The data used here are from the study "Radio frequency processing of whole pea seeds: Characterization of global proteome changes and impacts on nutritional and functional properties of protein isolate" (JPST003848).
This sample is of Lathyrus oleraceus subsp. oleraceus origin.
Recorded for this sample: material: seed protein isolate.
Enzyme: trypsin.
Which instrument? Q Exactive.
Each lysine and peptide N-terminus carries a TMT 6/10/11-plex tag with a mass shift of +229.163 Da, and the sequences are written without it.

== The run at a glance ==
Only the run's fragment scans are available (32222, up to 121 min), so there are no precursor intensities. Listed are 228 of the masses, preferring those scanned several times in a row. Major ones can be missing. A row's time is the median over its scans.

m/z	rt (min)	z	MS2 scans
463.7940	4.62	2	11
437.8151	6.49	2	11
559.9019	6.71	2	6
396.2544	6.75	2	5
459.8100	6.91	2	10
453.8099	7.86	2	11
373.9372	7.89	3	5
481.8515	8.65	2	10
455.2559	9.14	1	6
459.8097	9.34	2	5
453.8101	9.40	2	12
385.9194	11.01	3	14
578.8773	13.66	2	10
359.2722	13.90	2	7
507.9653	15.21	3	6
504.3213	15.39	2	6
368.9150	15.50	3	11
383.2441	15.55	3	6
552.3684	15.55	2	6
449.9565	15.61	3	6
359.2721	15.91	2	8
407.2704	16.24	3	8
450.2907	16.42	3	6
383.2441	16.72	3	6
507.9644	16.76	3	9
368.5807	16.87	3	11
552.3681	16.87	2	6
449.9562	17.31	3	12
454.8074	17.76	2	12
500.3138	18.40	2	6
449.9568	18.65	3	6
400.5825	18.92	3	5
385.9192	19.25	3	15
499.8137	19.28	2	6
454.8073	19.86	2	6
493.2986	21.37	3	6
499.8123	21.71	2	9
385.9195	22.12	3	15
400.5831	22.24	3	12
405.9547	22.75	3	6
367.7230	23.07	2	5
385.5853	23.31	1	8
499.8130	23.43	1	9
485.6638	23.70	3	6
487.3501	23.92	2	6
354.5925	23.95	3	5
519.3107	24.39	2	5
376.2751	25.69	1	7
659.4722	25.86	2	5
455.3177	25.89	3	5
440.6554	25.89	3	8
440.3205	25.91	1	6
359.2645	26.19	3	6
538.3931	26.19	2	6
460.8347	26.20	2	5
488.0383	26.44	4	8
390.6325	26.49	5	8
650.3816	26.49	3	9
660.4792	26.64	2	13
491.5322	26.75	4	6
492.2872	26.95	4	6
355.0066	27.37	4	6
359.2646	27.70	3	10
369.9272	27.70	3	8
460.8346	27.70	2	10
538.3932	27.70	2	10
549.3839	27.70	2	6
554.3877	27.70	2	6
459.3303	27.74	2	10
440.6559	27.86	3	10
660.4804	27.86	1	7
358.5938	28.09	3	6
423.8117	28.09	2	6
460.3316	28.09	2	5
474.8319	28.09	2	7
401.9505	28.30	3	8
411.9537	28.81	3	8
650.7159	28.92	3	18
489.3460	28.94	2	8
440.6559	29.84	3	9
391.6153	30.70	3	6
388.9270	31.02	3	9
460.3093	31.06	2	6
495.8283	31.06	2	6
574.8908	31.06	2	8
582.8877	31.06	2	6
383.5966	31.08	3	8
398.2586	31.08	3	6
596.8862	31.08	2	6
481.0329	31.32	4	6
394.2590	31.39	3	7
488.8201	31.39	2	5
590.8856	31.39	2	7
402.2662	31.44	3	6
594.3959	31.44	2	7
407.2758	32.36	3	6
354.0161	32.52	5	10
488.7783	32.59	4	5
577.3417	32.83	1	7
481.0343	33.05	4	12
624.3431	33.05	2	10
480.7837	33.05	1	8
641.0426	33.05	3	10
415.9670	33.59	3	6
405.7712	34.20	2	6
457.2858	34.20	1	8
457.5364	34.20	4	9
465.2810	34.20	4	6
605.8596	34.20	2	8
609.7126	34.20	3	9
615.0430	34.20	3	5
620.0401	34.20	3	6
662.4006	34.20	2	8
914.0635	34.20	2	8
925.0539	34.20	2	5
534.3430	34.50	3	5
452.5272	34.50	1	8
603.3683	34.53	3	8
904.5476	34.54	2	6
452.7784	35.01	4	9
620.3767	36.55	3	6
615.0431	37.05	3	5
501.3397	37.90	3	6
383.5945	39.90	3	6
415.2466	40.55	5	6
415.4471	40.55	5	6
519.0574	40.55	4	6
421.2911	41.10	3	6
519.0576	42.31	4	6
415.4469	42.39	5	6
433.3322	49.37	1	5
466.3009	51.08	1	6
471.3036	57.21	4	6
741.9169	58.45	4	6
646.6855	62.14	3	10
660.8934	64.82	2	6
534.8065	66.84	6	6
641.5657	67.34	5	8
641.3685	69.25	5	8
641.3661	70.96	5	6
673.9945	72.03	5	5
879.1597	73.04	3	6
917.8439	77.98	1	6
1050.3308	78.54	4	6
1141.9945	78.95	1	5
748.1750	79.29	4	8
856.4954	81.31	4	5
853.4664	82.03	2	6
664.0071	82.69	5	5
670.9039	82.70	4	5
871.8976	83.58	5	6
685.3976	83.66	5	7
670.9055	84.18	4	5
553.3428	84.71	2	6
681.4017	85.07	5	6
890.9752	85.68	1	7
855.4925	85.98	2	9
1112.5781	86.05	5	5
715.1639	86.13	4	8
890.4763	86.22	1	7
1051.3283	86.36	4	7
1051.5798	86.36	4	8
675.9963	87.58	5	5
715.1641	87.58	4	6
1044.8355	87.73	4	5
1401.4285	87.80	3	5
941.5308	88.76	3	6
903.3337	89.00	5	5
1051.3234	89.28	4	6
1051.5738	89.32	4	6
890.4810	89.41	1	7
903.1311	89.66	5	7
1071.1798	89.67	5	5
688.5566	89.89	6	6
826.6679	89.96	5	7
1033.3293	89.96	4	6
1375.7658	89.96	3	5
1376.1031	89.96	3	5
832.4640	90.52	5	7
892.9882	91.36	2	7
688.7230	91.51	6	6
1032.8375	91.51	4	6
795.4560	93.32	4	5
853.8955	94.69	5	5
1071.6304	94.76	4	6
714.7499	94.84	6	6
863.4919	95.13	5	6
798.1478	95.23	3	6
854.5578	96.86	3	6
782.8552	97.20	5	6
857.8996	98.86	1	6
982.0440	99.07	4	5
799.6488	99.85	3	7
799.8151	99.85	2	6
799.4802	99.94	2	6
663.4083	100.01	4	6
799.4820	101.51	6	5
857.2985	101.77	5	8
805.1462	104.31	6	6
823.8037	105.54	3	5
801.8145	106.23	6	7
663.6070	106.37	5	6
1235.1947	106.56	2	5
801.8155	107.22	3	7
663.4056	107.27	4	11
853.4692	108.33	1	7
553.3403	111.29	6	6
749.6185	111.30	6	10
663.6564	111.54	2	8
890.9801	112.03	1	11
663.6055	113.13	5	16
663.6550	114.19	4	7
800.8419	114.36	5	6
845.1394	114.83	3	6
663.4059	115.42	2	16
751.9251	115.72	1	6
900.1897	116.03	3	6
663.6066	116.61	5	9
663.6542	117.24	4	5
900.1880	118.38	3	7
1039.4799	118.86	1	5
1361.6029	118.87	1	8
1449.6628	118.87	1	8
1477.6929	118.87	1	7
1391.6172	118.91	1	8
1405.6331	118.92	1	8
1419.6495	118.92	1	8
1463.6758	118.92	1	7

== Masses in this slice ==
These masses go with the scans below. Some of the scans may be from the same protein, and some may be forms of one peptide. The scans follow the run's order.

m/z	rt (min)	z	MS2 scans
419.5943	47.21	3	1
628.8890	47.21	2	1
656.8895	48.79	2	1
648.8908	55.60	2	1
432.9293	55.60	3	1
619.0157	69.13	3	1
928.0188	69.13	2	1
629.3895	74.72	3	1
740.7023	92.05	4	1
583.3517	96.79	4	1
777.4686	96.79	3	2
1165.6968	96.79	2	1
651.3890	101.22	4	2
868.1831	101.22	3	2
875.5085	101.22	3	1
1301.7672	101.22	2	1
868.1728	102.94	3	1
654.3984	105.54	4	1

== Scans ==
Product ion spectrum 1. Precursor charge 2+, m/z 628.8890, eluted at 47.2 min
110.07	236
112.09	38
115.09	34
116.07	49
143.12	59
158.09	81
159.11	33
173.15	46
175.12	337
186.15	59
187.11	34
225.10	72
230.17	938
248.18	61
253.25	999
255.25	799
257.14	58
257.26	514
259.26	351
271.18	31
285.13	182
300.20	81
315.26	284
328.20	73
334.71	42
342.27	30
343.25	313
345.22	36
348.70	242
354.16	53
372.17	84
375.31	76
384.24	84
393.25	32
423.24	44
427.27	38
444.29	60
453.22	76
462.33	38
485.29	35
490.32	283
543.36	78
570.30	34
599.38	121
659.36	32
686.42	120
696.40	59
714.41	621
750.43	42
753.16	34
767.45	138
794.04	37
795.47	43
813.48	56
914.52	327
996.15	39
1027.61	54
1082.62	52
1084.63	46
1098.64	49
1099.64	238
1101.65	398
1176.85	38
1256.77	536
Peak identities:
110.07  imm(H)
112.09  imm(R-NH3)
158.09  y1-NH3
175.12  y1
230.17  cleaved tag
271.18  y2-NH3
315.26  a1
328.20  y3-NH3
343.25  b1
345.22  y3
348.70  b4-H2O²⁺
354.16  internal FHS-H2O
372.17  internal FHS
423.24  internal HSVV
427.27  y4-NH3
444.29  y4
462.33  a2
485.29  b7²⁺
490.32  b2
543.36  y5
599.38  a3
686.42  a4
696.40  b4-H2O
714.41  b4
750.43  y7-NH3
767.45  y7
795.47  b5-H2O
813.48  b5
914.52  y8
1256.77  precursor
Hits: {"IFHSVVGLR": "confident, 99%"}
Source protein: a variant or close relative of Glucose-1-phosphate adenylyltransferase (KIW84_053106, A0A9D5AFT4)

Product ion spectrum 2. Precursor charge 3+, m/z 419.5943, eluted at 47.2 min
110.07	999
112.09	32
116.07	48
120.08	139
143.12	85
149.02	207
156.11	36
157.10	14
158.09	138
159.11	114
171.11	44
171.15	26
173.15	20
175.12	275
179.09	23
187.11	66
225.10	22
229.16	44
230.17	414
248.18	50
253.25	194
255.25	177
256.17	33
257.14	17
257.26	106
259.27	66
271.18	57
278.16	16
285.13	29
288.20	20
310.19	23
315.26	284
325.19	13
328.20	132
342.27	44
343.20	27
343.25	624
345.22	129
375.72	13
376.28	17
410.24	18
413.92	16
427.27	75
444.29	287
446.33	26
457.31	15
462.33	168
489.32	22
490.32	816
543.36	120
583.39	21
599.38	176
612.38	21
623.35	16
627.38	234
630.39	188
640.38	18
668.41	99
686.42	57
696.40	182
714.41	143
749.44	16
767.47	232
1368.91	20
The same neutral mass as scan 1, at another charge and at about the same time. Shared peaks include scan 1's b1, b2, b4, y1, y3, y4 and y5.
Peak identities:
110.07  imm(H)
112.09  imm(R-NH3)
120.08  imm(F)
143.12  internal GL-CO
157.10  internal VG
158.09  y1-NH3
159.11  internal SV-CO
171.11  internal GL
175.12  y1
187.11  internal SV
225.10  internal HS
230.17  cleaved tag
256.17  internal VVG
257.14  internal FH-CO
271.18  y2-NH3
285.13  internal FH
288.20  y2
315.26  a1
328.20  y3-NH3
343.20  internal SVVG
343.25  b1
345.22  y3
427.27  y4-NH3
444.29  y4
462.33  a2
490.32  b2
543.36  y5
599.38  a3
612.38  y6-H2O
627.38  b3
630.39  y6
686.42  a4
696.40  b4-H2O
714.41  b4
749.44  y7-H2O
Hits: {"IFHSVVGLR": "confident, 99%"}
Source protein: a variant or close relative of Glucose-1-phosphate adenylyltransferase (KIW84_053106, A0A9D5AFT4)

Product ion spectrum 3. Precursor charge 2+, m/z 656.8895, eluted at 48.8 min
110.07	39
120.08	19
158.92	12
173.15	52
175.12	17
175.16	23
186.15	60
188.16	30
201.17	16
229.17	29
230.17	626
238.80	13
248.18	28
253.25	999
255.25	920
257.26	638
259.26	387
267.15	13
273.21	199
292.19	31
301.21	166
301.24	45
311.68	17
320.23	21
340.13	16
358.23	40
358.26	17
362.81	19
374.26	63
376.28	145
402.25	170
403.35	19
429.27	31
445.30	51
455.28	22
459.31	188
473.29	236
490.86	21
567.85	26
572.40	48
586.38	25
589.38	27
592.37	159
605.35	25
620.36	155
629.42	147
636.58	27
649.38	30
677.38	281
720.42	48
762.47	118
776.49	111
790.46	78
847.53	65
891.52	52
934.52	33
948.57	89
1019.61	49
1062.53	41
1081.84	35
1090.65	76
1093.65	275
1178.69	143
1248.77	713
Peak identities:
120.08  imm(F)
230.17  cleaved tag
273.21  a1
301.21  b1
358.26  y1-H2O
374.26  a2
376.28  y1
402.25  b2
445.30  a3
455.28  b3-H2O
459.31  y2-CH4SO
473.29  b3
572.40  y3-CH4SO
592.37  a4
620.36  b4
629.42  y4-CH4SO
677.38  b5
762.47  a6
776.49  y5-CH4SO
790.46  b6
847.53  y6-CH4SO
948.57  y7-CH4SO
Hits: {"ATAFGLM[Oxidation]K": "confident, 99%"}
Source protein: Glucose-1-phosphate adenylyltransferase (KIW84_053106, A0A9D5AFT4)

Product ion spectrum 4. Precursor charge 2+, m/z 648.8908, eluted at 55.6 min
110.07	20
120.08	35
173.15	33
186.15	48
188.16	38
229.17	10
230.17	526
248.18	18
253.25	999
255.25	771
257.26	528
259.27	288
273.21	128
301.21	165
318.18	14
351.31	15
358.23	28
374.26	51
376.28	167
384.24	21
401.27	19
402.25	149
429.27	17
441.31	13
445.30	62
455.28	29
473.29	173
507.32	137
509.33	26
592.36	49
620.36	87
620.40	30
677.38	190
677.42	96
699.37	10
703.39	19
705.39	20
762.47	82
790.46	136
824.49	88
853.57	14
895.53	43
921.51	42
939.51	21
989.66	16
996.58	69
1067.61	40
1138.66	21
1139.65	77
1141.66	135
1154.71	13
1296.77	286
Compared with scan 3, the neutral mass is about 16.00 Da lighter. Shared peaks include that scan's b1, b2, b3, b4, b5, b6 and y1.
Peak identities:
120.08  imm(F)
230.17  cleaved tag
273.21  a1
301.21  b1
318.18  internal FGL
374.26  a2
376.28  y1
384.24  b2-H2O
402.25  b2
445.30  a3
455.28  b3-H2O
473.29  b3
507.32  y2
592.36  a4
620.36  b4
620.40  y3
677.38  b5
677.42  y4
762.47  a6
790.46  b6
824.49  y5
895.53  y6
921.51  b7
996.58  y7
1296.77  precursor
Hits: {"ATAFGLMK": "confident, 99%"}
Source protein: Glucose-1-phosphate adenylyltransferase (KIW84_053106, A0A9D5AFT4)

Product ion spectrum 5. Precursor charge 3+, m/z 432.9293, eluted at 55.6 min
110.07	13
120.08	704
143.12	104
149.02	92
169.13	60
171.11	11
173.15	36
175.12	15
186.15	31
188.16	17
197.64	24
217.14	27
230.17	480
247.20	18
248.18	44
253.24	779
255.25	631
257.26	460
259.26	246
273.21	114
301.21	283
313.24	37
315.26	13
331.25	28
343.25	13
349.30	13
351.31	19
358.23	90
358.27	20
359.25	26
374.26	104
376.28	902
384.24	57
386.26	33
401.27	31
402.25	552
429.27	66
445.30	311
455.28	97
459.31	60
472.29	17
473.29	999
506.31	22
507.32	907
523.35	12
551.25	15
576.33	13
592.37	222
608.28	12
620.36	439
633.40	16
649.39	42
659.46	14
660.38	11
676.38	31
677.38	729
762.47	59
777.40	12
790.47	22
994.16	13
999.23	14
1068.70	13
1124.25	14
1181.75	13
Same neutral mass as scan 4, in a different charge state and at about the same time. The peaks in common include that scan's b1, b2, b3, b4, b5, b6, y1 and y2.
Peak identities:
120.08  imm(F)
143.12  internal GL-CO
171.11  internal GL
230.17  cleaved tag
273.21  a1
301.21  b1
358.27  y1-H2O
359.25  y1-NH3
374.26  a2
376.28  y1
384.24  b2-H2O
402.25  b2
445.30  a3
455.28  b3-H2O
473.29  b3
507.32  y2
592.37  a4
620.36  b4
649.39  a5
677.38  b5
762.47  a6
790.47  b6
Hits: {"ATAFGLMK": "confident, 99%"}
Source protein: Glucose-1-phosphate adenylyltransferase (KIW84_053106, A0A9D5AFT4)

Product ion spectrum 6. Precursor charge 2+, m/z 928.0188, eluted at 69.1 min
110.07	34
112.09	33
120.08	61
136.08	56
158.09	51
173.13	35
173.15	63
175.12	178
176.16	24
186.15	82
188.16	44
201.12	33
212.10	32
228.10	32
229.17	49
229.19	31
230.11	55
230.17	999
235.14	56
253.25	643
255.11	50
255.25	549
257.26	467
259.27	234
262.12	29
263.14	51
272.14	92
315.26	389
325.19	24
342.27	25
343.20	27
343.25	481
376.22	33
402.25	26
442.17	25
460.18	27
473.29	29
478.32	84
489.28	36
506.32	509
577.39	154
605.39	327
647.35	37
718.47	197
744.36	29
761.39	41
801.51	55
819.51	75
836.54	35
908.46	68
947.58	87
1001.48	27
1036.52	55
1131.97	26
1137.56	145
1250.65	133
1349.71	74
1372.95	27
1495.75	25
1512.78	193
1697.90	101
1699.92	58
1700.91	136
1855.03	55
Peak identities:
112.09  imm(R-NH3)
120.08  imm(F)
136.08  imm(Y)
158.09  y1-NH3
173.13  internal SL-CO
175.12  y1
201.12  internal SL
212.10  internal TQ-H2O
230.11  internal TQ
230.17  cleaved tag
235.14  internal YV-CO
262.12  internal FN
263.14  internal YV
272.14  y2-NH3
315.26  a1
325.19  internal LTQ-H2O
343.20  internal LTQ
343.25  b1
376.22  internal YVL
402.25  y3
478.32  a2
489.28  y4
506.32  b2
577.39  a3
605.39  b3
647.35  y6
718.47  b4
744.36  y7-NH3
761.39  y7
801.51  b5-H2O
819.51  b5
908.46  y8
947.58  b6
1036.52  y9
1137.56  y10
1250.65  y11
1349.71  y12
1495.75  y13-NH3
1512.78  y13
1855.03  precursor
Hits: {"IYVLTQFNSASLNR": "confident, 99%"}
Source protein: Glucose-1-phosphate adenylyltransferase (KIW84_053106, A0A9D5AFT4)

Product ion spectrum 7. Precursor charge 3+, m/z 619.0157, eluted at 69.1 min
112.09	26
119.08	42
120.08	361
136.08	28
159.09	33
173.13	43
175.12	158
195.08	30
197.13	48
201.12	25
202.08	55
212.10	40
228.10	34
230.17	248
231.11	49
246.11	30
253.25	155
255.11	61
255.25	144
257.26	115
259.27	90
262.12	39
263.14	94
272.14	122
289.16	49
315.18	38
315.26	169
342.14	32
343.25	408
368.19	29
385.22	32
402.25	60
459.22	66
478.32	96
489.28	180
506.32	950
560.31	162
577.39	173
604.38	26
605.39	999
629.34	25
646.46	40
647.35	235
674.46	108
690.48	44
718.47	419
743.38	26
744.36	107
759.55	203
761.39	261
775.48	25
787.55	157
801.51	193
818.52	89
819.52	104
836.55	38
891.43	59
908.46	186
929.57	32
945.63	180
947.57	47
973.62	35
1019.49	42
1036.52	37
Same neutral mass as scan 6, in a different charge state and at about the same time. Shared peaks include scan 6's b6, y1, y3, y4, y6, y7, y8 and y9.
Peak identities:
112.09  imm(R-NH3)
120.08  imm(F)
136.08  imm(Y)
173.13  internal SL-CO
175.12  y1
201.12  internal SL
202.08  internal NS
228.10  internal SAS-H2O
230.17  cleaved tag
246.11  internal SAS
262.12  internal FN
263.14  internal YV
272.14  y2-NH3
289.16  y2
315.26  a1
343.25  b1
385.22  y3-NH3
402.25  y3
478.32  a2
489.28  y4
506.32  b2
560.31  y5
577.39  a3
605.39  b3
629.34  y6-H2O
647.35  y6
690.48  a4
718.47  b4
743.38  y7-H2O
744.36  y7-NH3
761.39  y7
801.51  b5-H2O
819.52  b5
891.43  y8-NH3
908.46  y8
929.57  b6-H2O
947.57  b6
1019.49  y9-NH3
1036.52  y9
Hits: {"IYVLTQFNSASLNR": "confident, 99%"}
Source protein: Glucose-1-phosphate adenylyltransferase (KIW84_053106, A0A9D5AFT4)

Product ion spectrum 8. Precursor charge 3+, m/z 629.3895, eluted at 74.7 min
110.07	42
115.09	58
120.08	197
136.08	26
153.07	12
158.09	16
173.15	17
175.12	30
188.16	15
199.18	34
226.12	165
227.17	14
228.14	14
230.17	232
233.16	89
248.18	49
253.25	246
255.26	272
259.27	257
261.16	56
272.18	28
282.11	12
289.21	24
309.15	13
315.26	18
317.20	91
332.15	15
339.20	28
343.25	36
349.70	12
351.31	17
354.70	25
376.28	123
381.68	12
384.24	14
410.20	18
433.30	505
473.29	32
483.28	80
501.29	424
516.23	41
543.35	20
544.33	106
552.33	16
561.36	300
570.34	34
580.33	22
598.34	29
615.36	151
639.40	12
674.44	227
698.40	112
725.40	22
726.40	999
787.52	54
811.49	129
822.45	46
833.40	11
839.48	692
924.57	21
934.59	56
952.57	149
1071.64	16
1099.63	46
Peak identities: no ion series assigned
Hits: no confident match

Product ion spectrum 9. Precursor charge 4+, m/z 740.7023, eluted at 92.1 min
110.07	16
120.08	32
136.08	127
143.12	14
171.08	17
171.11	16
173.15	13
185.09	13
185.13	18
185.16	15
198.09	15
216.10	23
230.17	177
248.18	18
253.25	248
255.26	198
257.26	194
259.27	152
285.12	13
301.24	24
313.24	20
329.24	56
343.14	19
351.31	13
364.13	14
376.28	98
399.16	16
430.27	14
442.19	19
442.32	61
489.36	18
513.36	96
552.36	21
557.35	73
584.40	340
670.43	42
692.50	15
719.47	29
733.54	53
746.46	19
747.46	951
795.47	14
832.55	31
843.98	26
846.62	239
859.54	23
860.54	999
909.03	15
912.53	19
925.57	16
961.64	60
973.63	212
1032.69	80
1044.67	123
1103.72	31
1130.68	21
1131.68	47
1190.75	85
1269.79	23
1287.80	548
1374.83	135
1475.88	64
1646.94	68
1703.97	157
Peak identities:
136.08  imm(Y)
143.12  internal AV-CO
171.11  internal AV
185.09  internal SP
185.13  internal IA
198.09  internal NT-H2O
216.10  internal NT
230.17  cleaved tag
301.24  a1
329.24  b1
376.28  y1
442.19  internal PSAAD
442.32  b2
513.36  b3
552.36  y6²⁺
584.40  b4
719.47  a5
733.54  y2
747.46  b5
795.47  y11²⁺
832.55  a6
843.98  y13-NH3²⁺
846.62  y3
860.54  b6
909.03  y14²⁺
961.64  y4
973.63  b7
1032.69  y5
1044.67  b8
1103.72  y6
1190.75  y7
1269.79  y8-H2O
1287.80  y8
1374.83  y9
1475.88  y10
1646.94  y12
1703.97  y13
Hits: {"VIAAYLLAVLGGNTSPSAADIKK": "confident, 99%"}
Source protein: Uncharacterized protein (KIW84_057178, A0A9D5AMG1)

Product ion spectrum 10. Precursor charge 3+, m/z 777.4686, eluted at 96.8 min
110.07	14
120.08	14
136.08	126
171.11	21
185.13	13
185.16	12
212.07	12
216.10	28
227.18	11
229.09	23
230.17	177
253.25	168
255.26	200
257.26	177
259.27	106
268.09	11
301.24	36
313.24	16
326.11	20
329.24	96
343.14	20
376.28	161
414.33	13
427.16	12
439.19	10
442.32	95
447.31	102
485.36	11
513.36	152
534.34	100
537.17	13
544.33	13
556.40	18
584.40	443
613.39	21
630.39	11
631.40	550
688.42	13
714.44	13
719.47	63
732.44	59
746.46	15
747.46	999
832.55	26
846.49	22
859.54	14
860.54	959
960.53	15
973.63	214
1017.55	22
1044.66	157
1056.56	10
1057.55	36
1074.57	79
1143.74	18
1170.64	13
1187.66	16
Peak identities:
136.08  imm(Y)
171.11  internal AV
185.13  internal IA
216.10  internal NT
227.18  internal LL
229.09  internal NN
230.17  cleaved tag
301.24  a1
329.24  b1
343.14  internal GGNN
376.28  y1
414.33  a2
442.32  b2
447.31  y2
485.36  a3
513.36  b3
534.34  y3
556.40  a4
584.40  b4
613.39  y4-H2O
631.40  y4
714.44  y5-H2O
719.47  a5
732.44  y5
747.46  b5
832.55  a6
846.49  y6
860.54  b6
960.53  y7
973.63  b7
1017.55  y8
1044.66  b8
1056.56  y9-H2O
1057.55  y9-NH3
1074.57  y9
1143.74  b9
1170.64  y10-NH3
1187.66  y10
Hits: {"VIAAYLLAVLGGNNTPSAK": "confident, 99%"}
Source protein: a variant or close relative of Uncharacterized protein (KIW84_057178, A0A9D5AMG1)

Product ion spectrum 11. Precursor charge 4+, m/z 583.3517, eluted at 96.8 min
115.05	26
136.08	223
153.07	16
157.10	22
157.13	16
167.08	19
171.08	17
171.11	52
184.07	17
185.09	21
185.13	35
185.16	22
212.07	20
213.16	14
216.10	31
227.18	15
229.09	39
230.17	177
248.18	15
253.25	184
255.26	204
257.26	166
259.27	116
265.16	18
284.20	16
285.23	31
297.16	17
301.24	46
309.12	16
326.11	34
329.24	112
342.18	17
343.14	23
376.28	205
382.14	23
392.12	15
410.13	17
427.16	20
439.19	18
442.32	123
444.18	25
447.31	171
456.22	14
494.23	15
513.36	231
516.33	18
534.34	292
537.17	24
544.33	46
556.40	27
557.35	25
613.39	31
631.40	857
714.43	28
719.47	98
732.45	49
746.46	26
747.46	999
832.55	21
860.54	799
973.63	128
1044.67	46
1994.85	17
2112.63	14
The same neutral mass as scan 10, at another charge and at about the same time. Shared peaks include that scan's b6, b7, b8, y1, y2, y3, y4 and y5.
Peak identities:
115.05  internal GG
136.08  imm(Y)
157.10  internal PS-CO
157.13  internal IA-CO
167.08  internal PS-H2O
171.11  internal AV
185.09  internal PS
185.13  internal IA
185.16  internal VL-CO
213.16  internal VL
216.10  internal NT
227.18  internal LL
229.09  internal NN
230.17  cleaved tag
284.20  internal LAV
301.24  a1
329.24  b1
342.18  internal LGGN
343.14  internal GGNN
376.28  y1
442.32  b2
447.31  y2
513.36  b3
516.33  y3-H2O
534.34  y3
613.39  y4-H2O
631.40  y4
714.43  y5-H2O
719.47  a5
732.45  y5
747.46  b5
832.55  a6
860.54  b6
973.63  b7
1044.67  b8
Hits: {"VIAAYLLAVLGGNNTPSAK": "confident, 99%"}
Source protein: a variant or close relative of Uncharacterized protein (KIW84_057178, A0A9D5AMG1)

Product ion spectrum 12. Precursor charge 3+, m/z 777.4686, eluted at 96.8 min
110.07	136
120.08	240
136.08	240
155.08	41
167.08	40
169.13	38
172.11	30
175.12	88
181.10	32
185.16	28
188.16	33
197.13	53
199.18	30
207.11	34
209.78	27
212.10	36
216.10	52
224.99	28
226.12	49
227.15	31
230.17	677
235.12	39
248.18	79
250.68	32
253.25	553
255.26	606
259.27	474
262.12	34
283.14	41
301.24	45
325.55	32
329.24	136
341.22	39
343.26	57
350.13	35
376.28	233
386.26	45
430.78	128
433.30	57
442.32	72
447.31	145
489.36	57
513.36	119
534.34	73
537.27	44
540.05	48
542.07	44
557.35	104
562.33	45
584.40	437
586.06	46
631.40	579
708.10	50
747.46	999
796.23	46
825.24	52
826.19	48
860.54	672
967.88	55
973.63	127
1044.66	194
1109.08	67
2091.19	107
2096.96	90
Same precursor as scan 10 and at about the same time. The peaks in common include scan 10's b5, b6, b7, b8, y1, y2, y3 and y4.
Peak identities:
136.08  imm(Y)
216.10  internal NT
230.17  cleaved tag
301.24  a1
329.24  b1
341.22  internal AVLG
376.28  y1
442.32  b2
447.31  y2
513.36  b3
534.34  y3
584.40  b4
631.40  y4
747.46  b5
860.54  b6
973.63  b7
1044.66  b8
Hits: {"VIAAYLLAVLGGNNTPSAK": "confident, 99%"}
Source protein: a variant or close relative of Uncharacterized protein (KIW84_057178, A0A9D5AMG1)

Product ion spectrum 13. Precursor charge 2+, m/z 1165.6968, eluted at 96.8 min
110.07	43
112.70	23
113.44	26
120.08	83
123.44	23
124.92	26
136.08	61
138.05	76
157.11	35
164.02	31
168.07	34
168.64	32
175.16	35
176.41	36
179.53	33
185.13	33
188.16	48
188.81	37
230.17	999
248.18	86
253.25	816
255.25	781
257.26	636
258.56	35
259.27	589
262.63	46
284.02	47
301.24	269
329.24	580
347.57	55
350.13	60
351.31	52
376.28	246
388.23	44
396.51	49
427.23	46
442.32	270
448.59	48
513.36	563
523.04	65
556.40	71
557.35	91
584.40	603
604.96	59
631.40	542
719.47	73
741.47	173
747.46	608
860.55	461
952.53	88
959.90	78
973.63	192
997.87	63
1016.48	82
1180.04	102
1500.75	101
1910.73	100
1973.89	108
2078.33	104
Same neutral mass as scan 11, at another charge and at about the same time. Recurring here: that scan's b1, b2, b3, b5, b6, b7, y1 and y4.
Peak identities:
136.08  imm(Y)
185.13  internal IA
230.17  cleaved tag
301.24  a1
329.24  b1
376.28  y1
442.32  b2
513.36  b3
556.40  a4
584.40  b4
631.40  y4
719.47  a5
747.46  b5
860.55  b6
973.63  b7
Hits: {"VIAAYLLAVLGGNNTPSAK": "confident, 99%"}
Source protein: a variant or close relative of Uncharacterized protein (KIW84_057178, A0A9D5AMG1)

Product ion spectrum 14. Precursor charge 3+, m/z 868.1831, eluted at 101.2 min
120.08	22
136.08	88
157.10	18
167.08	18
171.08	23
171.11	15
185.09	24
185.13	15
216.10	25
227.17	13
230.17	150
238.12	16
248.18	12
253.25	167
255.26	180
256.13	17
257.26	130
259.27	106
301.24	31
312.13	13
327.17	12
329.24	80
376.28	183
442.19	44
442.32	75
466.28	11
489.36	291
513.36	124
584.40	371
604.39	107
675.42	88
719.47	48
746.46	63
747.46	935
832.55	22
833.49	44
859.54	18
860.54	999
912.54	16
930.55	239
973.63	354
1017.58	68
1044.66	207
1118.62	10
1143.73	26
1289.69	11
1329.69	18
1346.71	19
Compared with scan 9, this peptide measures about 357.25 Da lighter. Recurring here: that scan's b2, b3, b4, b5, b6, b7, b8 and y1. Moved by the same mass: that scan's y3 to 489.36 (y2 here), y4 to 604.39 (y3 here), y5 to 675.42 (y4 here), y6 to 746.46 (y5 here), y7 to 833.49 (y6 here).
Peak identities:
136.08  imm(Y)
157.10  internal SP-CO
167.08  internal SP-H2O
171.11  internal AV
185.09  internal SP
185.13  internal IA
216.10  internal NT
227.17  internal LL
230.17  cleaved tag
238.12  internal PSA-H2O
256.13  internal PSA
301.24  a1
327.17  internal PSAA
329.24  b1
376.28  y1
442.19  internal PSAAD
442.32  b2
489.36  y2
513.36  b3
584.40  b4
604.39  y3
675.42  y4
719.47  a5
746.46  y5
747.46  b5
832.55  a6
833.49  y6
860.54  b6
912.54  y7-H2O
930.55  y7
973.63  b7
1017.58  y8
1044.66  b8
1118.62  y9
1143.73  b9
1289.69  y11
1329.69  y12-NH3
1346.71  y12
Hits: {"VIAAYLLAVLGGNTSPSAADIK": "confident, 99%"}
Source protein: Uncharacterized protein (KIW84_057178, A0A9D5AMG1)

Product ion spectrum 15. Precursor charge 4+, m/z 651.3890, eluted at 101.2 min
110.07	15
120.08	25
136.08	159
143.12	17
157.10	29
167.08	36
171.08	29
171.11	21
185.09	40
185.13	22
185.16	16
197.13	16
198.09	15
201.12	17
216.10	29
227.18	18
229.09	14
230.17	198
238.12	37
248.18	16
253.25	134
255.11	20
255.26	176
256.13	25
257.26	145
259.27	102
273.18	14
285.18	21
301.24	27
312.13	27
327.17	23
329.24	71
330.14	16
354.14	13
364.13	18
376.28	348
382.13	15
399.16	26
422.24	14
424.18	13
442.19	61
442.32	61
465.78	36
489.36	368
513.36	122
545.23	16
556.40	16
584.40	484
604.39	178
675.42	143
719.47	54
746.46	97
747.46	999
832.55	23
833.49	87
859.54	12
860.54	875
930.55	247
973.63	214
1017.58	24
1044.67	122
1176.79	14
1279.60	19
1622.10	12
The same neutral mass as scan 14, at another charge and at about the same time. Shared peaks include that scan's y1, y2, y3, y4, y5, y6, y7 and y8.
Peak identities:
136.08  imm(Y)
143.12  internal AV-CO
157.10  internal SP-CO
167.08  internal SP-H2O
171.11  internal AV
185.09  internal SP
185.13  internal IA
198.09  internal NT-H2O
216.10  internal NT
227.18  internal LL
229.09  internal GGN
230.17  cleaved tag
238.12  internal PSA-H2O
256.13  internal PSA
301.24  a1
327.17  internal PSAA
329.24  b1
330.14  internal GGNT
376.28  y1
442.19  internal PSAAD
442.32  b2
465.78  y7²⁺
489.36  y2
513.36  b3
556.40  a4
584.40  b4
604.39  y3
675.42  y4
719.47  a5
746.46  y5
747.46  b5
832.55  a6
833.49  y6
860.54  b6
930.55  y7
973.63  b7
1017.58  y8
1044.67  b8
Hits: {"VIAAYLLAVLGGNTSPSAADIK": "confident, 99%"}
Source protein: Uncharacterized protein (KIW84_057178, A0A9D5AMG1)

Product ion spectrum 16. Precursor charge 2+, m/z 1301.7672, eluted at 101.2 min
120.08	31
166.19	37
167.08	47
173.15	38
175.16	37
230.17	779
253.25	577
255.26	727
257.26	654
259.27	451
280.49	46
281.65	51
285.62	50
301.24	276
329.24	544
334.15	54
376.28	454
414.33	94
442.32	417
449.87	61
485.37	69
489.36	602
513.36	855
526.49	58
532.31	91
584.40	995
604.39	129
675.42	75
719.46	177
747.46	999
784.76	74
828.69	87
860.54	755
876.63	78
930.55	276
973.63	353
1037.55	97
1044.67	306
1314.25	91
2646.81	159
The same neutral mass as scan 15, in a different charge state and at about the same time. Shared peaks include that scan's b6, b7, b8, y1, y2, y3, y4 and y7.
Peak identities:
230.17  cleaved tag
301.24  a1
329.24  b1
376.28  y1
414.33  a2
442.32  b2
485.37  a3
489.36  y2
513.36  b3
584.40  b4
604.39  y3
675.42  y4
719.46  a5
747.46  b5
860.54  b6
930.55  y7
973.63  b7
1044.67  b8
Hits: {"VIAAYLLAVLGGNTSPSAADIK": "confident, 99%"}
Source protein: Uncharacterized protein (KIW84_057178, A0A9D5AMG1)

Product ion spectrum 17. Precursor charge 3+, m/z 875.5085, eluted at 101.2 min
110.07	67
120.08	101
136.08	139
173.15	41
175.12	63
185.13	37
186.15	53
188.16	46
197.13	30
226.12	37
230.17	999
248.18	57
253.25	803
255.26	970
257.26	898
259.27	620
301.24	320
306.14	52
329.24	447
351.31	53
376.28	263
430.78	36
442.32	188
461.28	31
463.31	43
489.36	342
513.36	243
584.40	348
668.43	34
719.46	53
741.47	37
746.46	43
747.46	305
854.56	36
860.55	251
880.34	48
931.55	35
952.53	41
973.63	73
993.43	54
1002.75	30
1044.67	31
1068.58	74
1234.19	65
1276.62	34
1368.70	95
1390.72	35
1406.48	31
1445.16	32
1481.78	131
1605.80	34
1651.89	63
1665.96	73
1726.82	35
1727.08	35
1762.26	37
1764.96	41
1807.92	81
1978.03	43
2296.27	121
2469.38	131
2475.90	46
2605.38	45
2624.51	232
Relative to scan 14, the neutral mass is about 21.98 Da heavier. Recurring here: scan 14's b3, b4, b5, b6, b7, b8, y1 and y2. Shifted by that mass: that scan's y7 to 952.53, y12 to 1368.70.
Peak identities:
136.08  imm(Y)
230.17  cleaved tag
301.24  a1
306.14  internal AAY
329.24  b1
376.28  y1
442.32  b2
461.28  internal AYLL
489.36  y2
513.36  b3
584.40  b4
719.46  a5
747.46  b5
860.55  b6
952.53  y7
973.63  b7
1044.67  b8
1368.70  y12
1481.78  y13
1651.89  y15
1764.96  y16
2296.27  y21
2624.51  precursor
Hits: {"VIAAYLLAVLGGNTSPSAADIK with a sodium ion in place of a proton (+21.982 Da); the site is not settled": "probable, 90%"}
Source protein: Uncharacterized protein (KIW84_057178, A0A9D5AMG1)

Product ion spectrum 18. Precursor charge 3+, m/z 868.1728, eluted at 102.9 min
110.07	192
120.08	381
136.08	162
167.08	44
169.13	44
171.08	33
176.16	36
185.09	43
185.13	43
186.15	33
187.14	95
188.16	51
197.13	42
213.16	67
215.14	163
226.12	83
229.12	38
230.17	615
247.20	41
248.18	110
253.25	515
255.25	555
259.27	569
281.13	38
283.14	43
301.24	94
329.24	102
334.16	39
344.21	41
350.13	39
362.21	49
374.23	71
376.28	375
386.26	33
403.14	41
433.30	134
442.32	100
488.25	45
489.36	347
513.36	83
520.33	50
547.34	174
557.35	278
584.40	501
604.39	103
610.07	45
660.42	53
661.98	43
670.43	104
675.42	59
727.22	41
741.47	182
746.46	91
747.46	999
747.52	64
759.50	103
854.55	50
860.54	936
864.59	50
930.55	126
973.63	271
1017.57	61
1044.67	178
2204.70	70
The same neutral mass as scan 16, at another charge, but 2 min later. The peaks in common include scan 16's b6, b7, b8, y1, y2, y3, y4 and y7.
Peak identities:
136.08  imm(Y)
167.08  internal SP-H2O
185.09  internal SP
185.13  internal IA
213.16  internal VL
229.12  internal DI
230.17  cleaved tag
301.24  a1
329.24  b1
376.28  y1
442.32  b2
489.36  y2
513.36  b3
584.40  b4
604.39  y3
675.42  y4
746.46  y5
747.46  b5
860.54  b6
930.55  y7
973.63  b7
1017.57  y8
1044.67  b8
Hits: {"VIAAYLLAVLGGNTSPSAADIK": "probable, 90%"}
Source protein: Uncharacterized protein (KIW84_057178, A0A9D5AMG1)

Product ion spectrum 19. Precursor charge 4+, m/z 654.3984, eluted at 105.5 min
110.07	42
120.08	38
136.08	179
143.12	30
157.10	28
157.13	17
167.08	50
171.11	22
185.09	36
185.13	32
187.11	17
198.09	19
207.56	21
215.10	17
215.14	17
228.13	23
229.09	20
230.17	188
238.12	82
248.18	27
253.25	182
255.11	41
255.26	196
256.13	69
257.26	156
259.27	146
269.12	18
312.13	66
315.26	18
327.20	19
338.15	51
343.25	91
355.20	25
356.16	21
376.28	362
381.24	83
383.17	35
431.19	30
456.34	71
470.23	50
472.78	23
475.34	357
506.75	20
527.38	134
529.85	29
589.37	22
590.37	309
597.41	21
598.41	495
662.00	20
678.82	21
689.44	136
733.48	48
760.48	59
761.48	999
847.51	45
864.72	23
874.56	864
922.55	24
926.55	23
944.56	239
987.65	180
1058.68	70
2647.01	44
Peak identities:
136.08  imm(Y)
143.12  internal AV-CO
157.10  internal PS-CO
157.13  internal IA-CO
167.08  internal PS-H2O
171.11  internal AV
185.09  internal PS
185.13  internal IA
187.11  internal VD-CO
215.10  internal VD
228.13  internal LGG
229.09  internal GGN
230.17  cleaved tag
238.12  internal APS-H2O
256.13  internal APS
315.26  a1
327.20  internal VLGG
343.25  b1
355.20  internal PSAV
376.28  y1
456.34  b2
470.23  internal PSAVD
472.78  y7²⁺
475.34  y2
527.38  b3
590.37  y3
598.41  b4
689.44  y4
733.48  a5
760.48  y5
761.48  b5
847.51  y6
874.56  b6
926.55  y7-H2O
944.56  y7
987.65  b7
1058.68  b8
Hits: {"IIAAYLLAVLGGNTAPSAVDVK": "confident, 99%"}
Source protein: a variant or close relative of Uncharacterized protein (KIW84_057178, A0A9D5AMG1)

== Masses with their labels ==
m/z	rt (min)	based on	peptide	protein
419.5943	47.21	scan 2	IFHSVVGLR	a variant or close relative of Glucose-1-phosphate adenylyltransferase (A0A9D5AFT4)
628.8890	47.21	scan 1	IFHSVVGLR	a variant or close relative of Glucose-1-phosphate adenylyltransferase (A0A9D5AFT4)
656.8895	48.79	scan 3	ATAFGLM[Oxidation]K	Glucose-1-phosphate adenylyltransferase (A0A9D5AFT4)
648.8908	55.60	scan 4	ATAFGLMK	Glucose-1-phosphate adenylyltransferase (A0A9D5AFT4)
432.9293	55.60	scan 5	ATAFGLMK	Glucose-1-phosphate adenylyltransferase (A0A9D5AFT4)
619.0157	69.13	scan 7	IYVLTQFNSASLNR	Glucose-1-phosphate adenylyltransferase (A0A9D5AFT4)
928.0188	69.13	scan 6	IYVLTQFNSASLNR	Glucose-1-phosphate adenylyltransferase (A0A9D5AFT4)
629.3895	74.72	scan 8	unknown	-
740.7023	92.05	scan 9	VIAAYLLAVLGGNTSPSAADIKK	Uncharacterized protein (A0A9D5AMG1)
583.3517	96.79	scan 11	VIAAYLLAVLGGNNTPSAK	a variant or close relative of Uncharacterized protein (A0A9D5AMG1)
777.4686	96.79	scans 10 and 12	VIAAYLLAVLGGNNTPSAK	a variant or close relative of Uncharacterized protein (A0A9D5AMG1)
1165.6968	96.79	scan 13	VIAAYLLAVLGGNNTPSAK	a variant or close relative of Uncharacterized protein (A0A9D5AMG1)
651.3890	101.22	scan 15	VIAAYLLAVLGGNTSPSAADIK	Uncharacterized protein (A0A9D5AMG1)
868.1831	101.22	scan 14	VIAAYLLAVLGGNTSPSAADIK	Uncharacterized protein (A0A9D5AMG1)
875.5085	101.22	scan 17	VIAAYLLAVLGGNTSPSAADIK plus a sodium ion in place of a proton (+21.982 Da), site not determined	Uncharacterized protein (A0A9D5AMG1)
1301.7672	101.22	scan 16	VIAAYLLAVLGGNTSPSAADIK	Uncharacterized protein (A0A9D5AMG1)
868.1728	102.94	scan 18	VIAAYLLAVLGGNTSPSAADIK	Uncharacterized protein (A0A9D5AMG1)
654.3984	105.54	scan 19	IIAAYLLAVLGGNTAPSAVDVK	a variant or close relative of Uncharacterized protein (A0A9D5AMG1)

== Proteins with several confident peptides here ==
- Scans 1, 2, 3, 4, 5, 6 and 7: 3 peptides of Glucose-1-phosphate adenylyltransferase (KIW84_053106, A0A9D5AFT4) or of its close relatives.
- Scans 9, 10, 11, 12, 13, 14, 15, 16, 17, 18 and 19: 4 peptides of Uncharacterized protein (KIW84_057178, A0A9D5AMG1) or of its close relatives.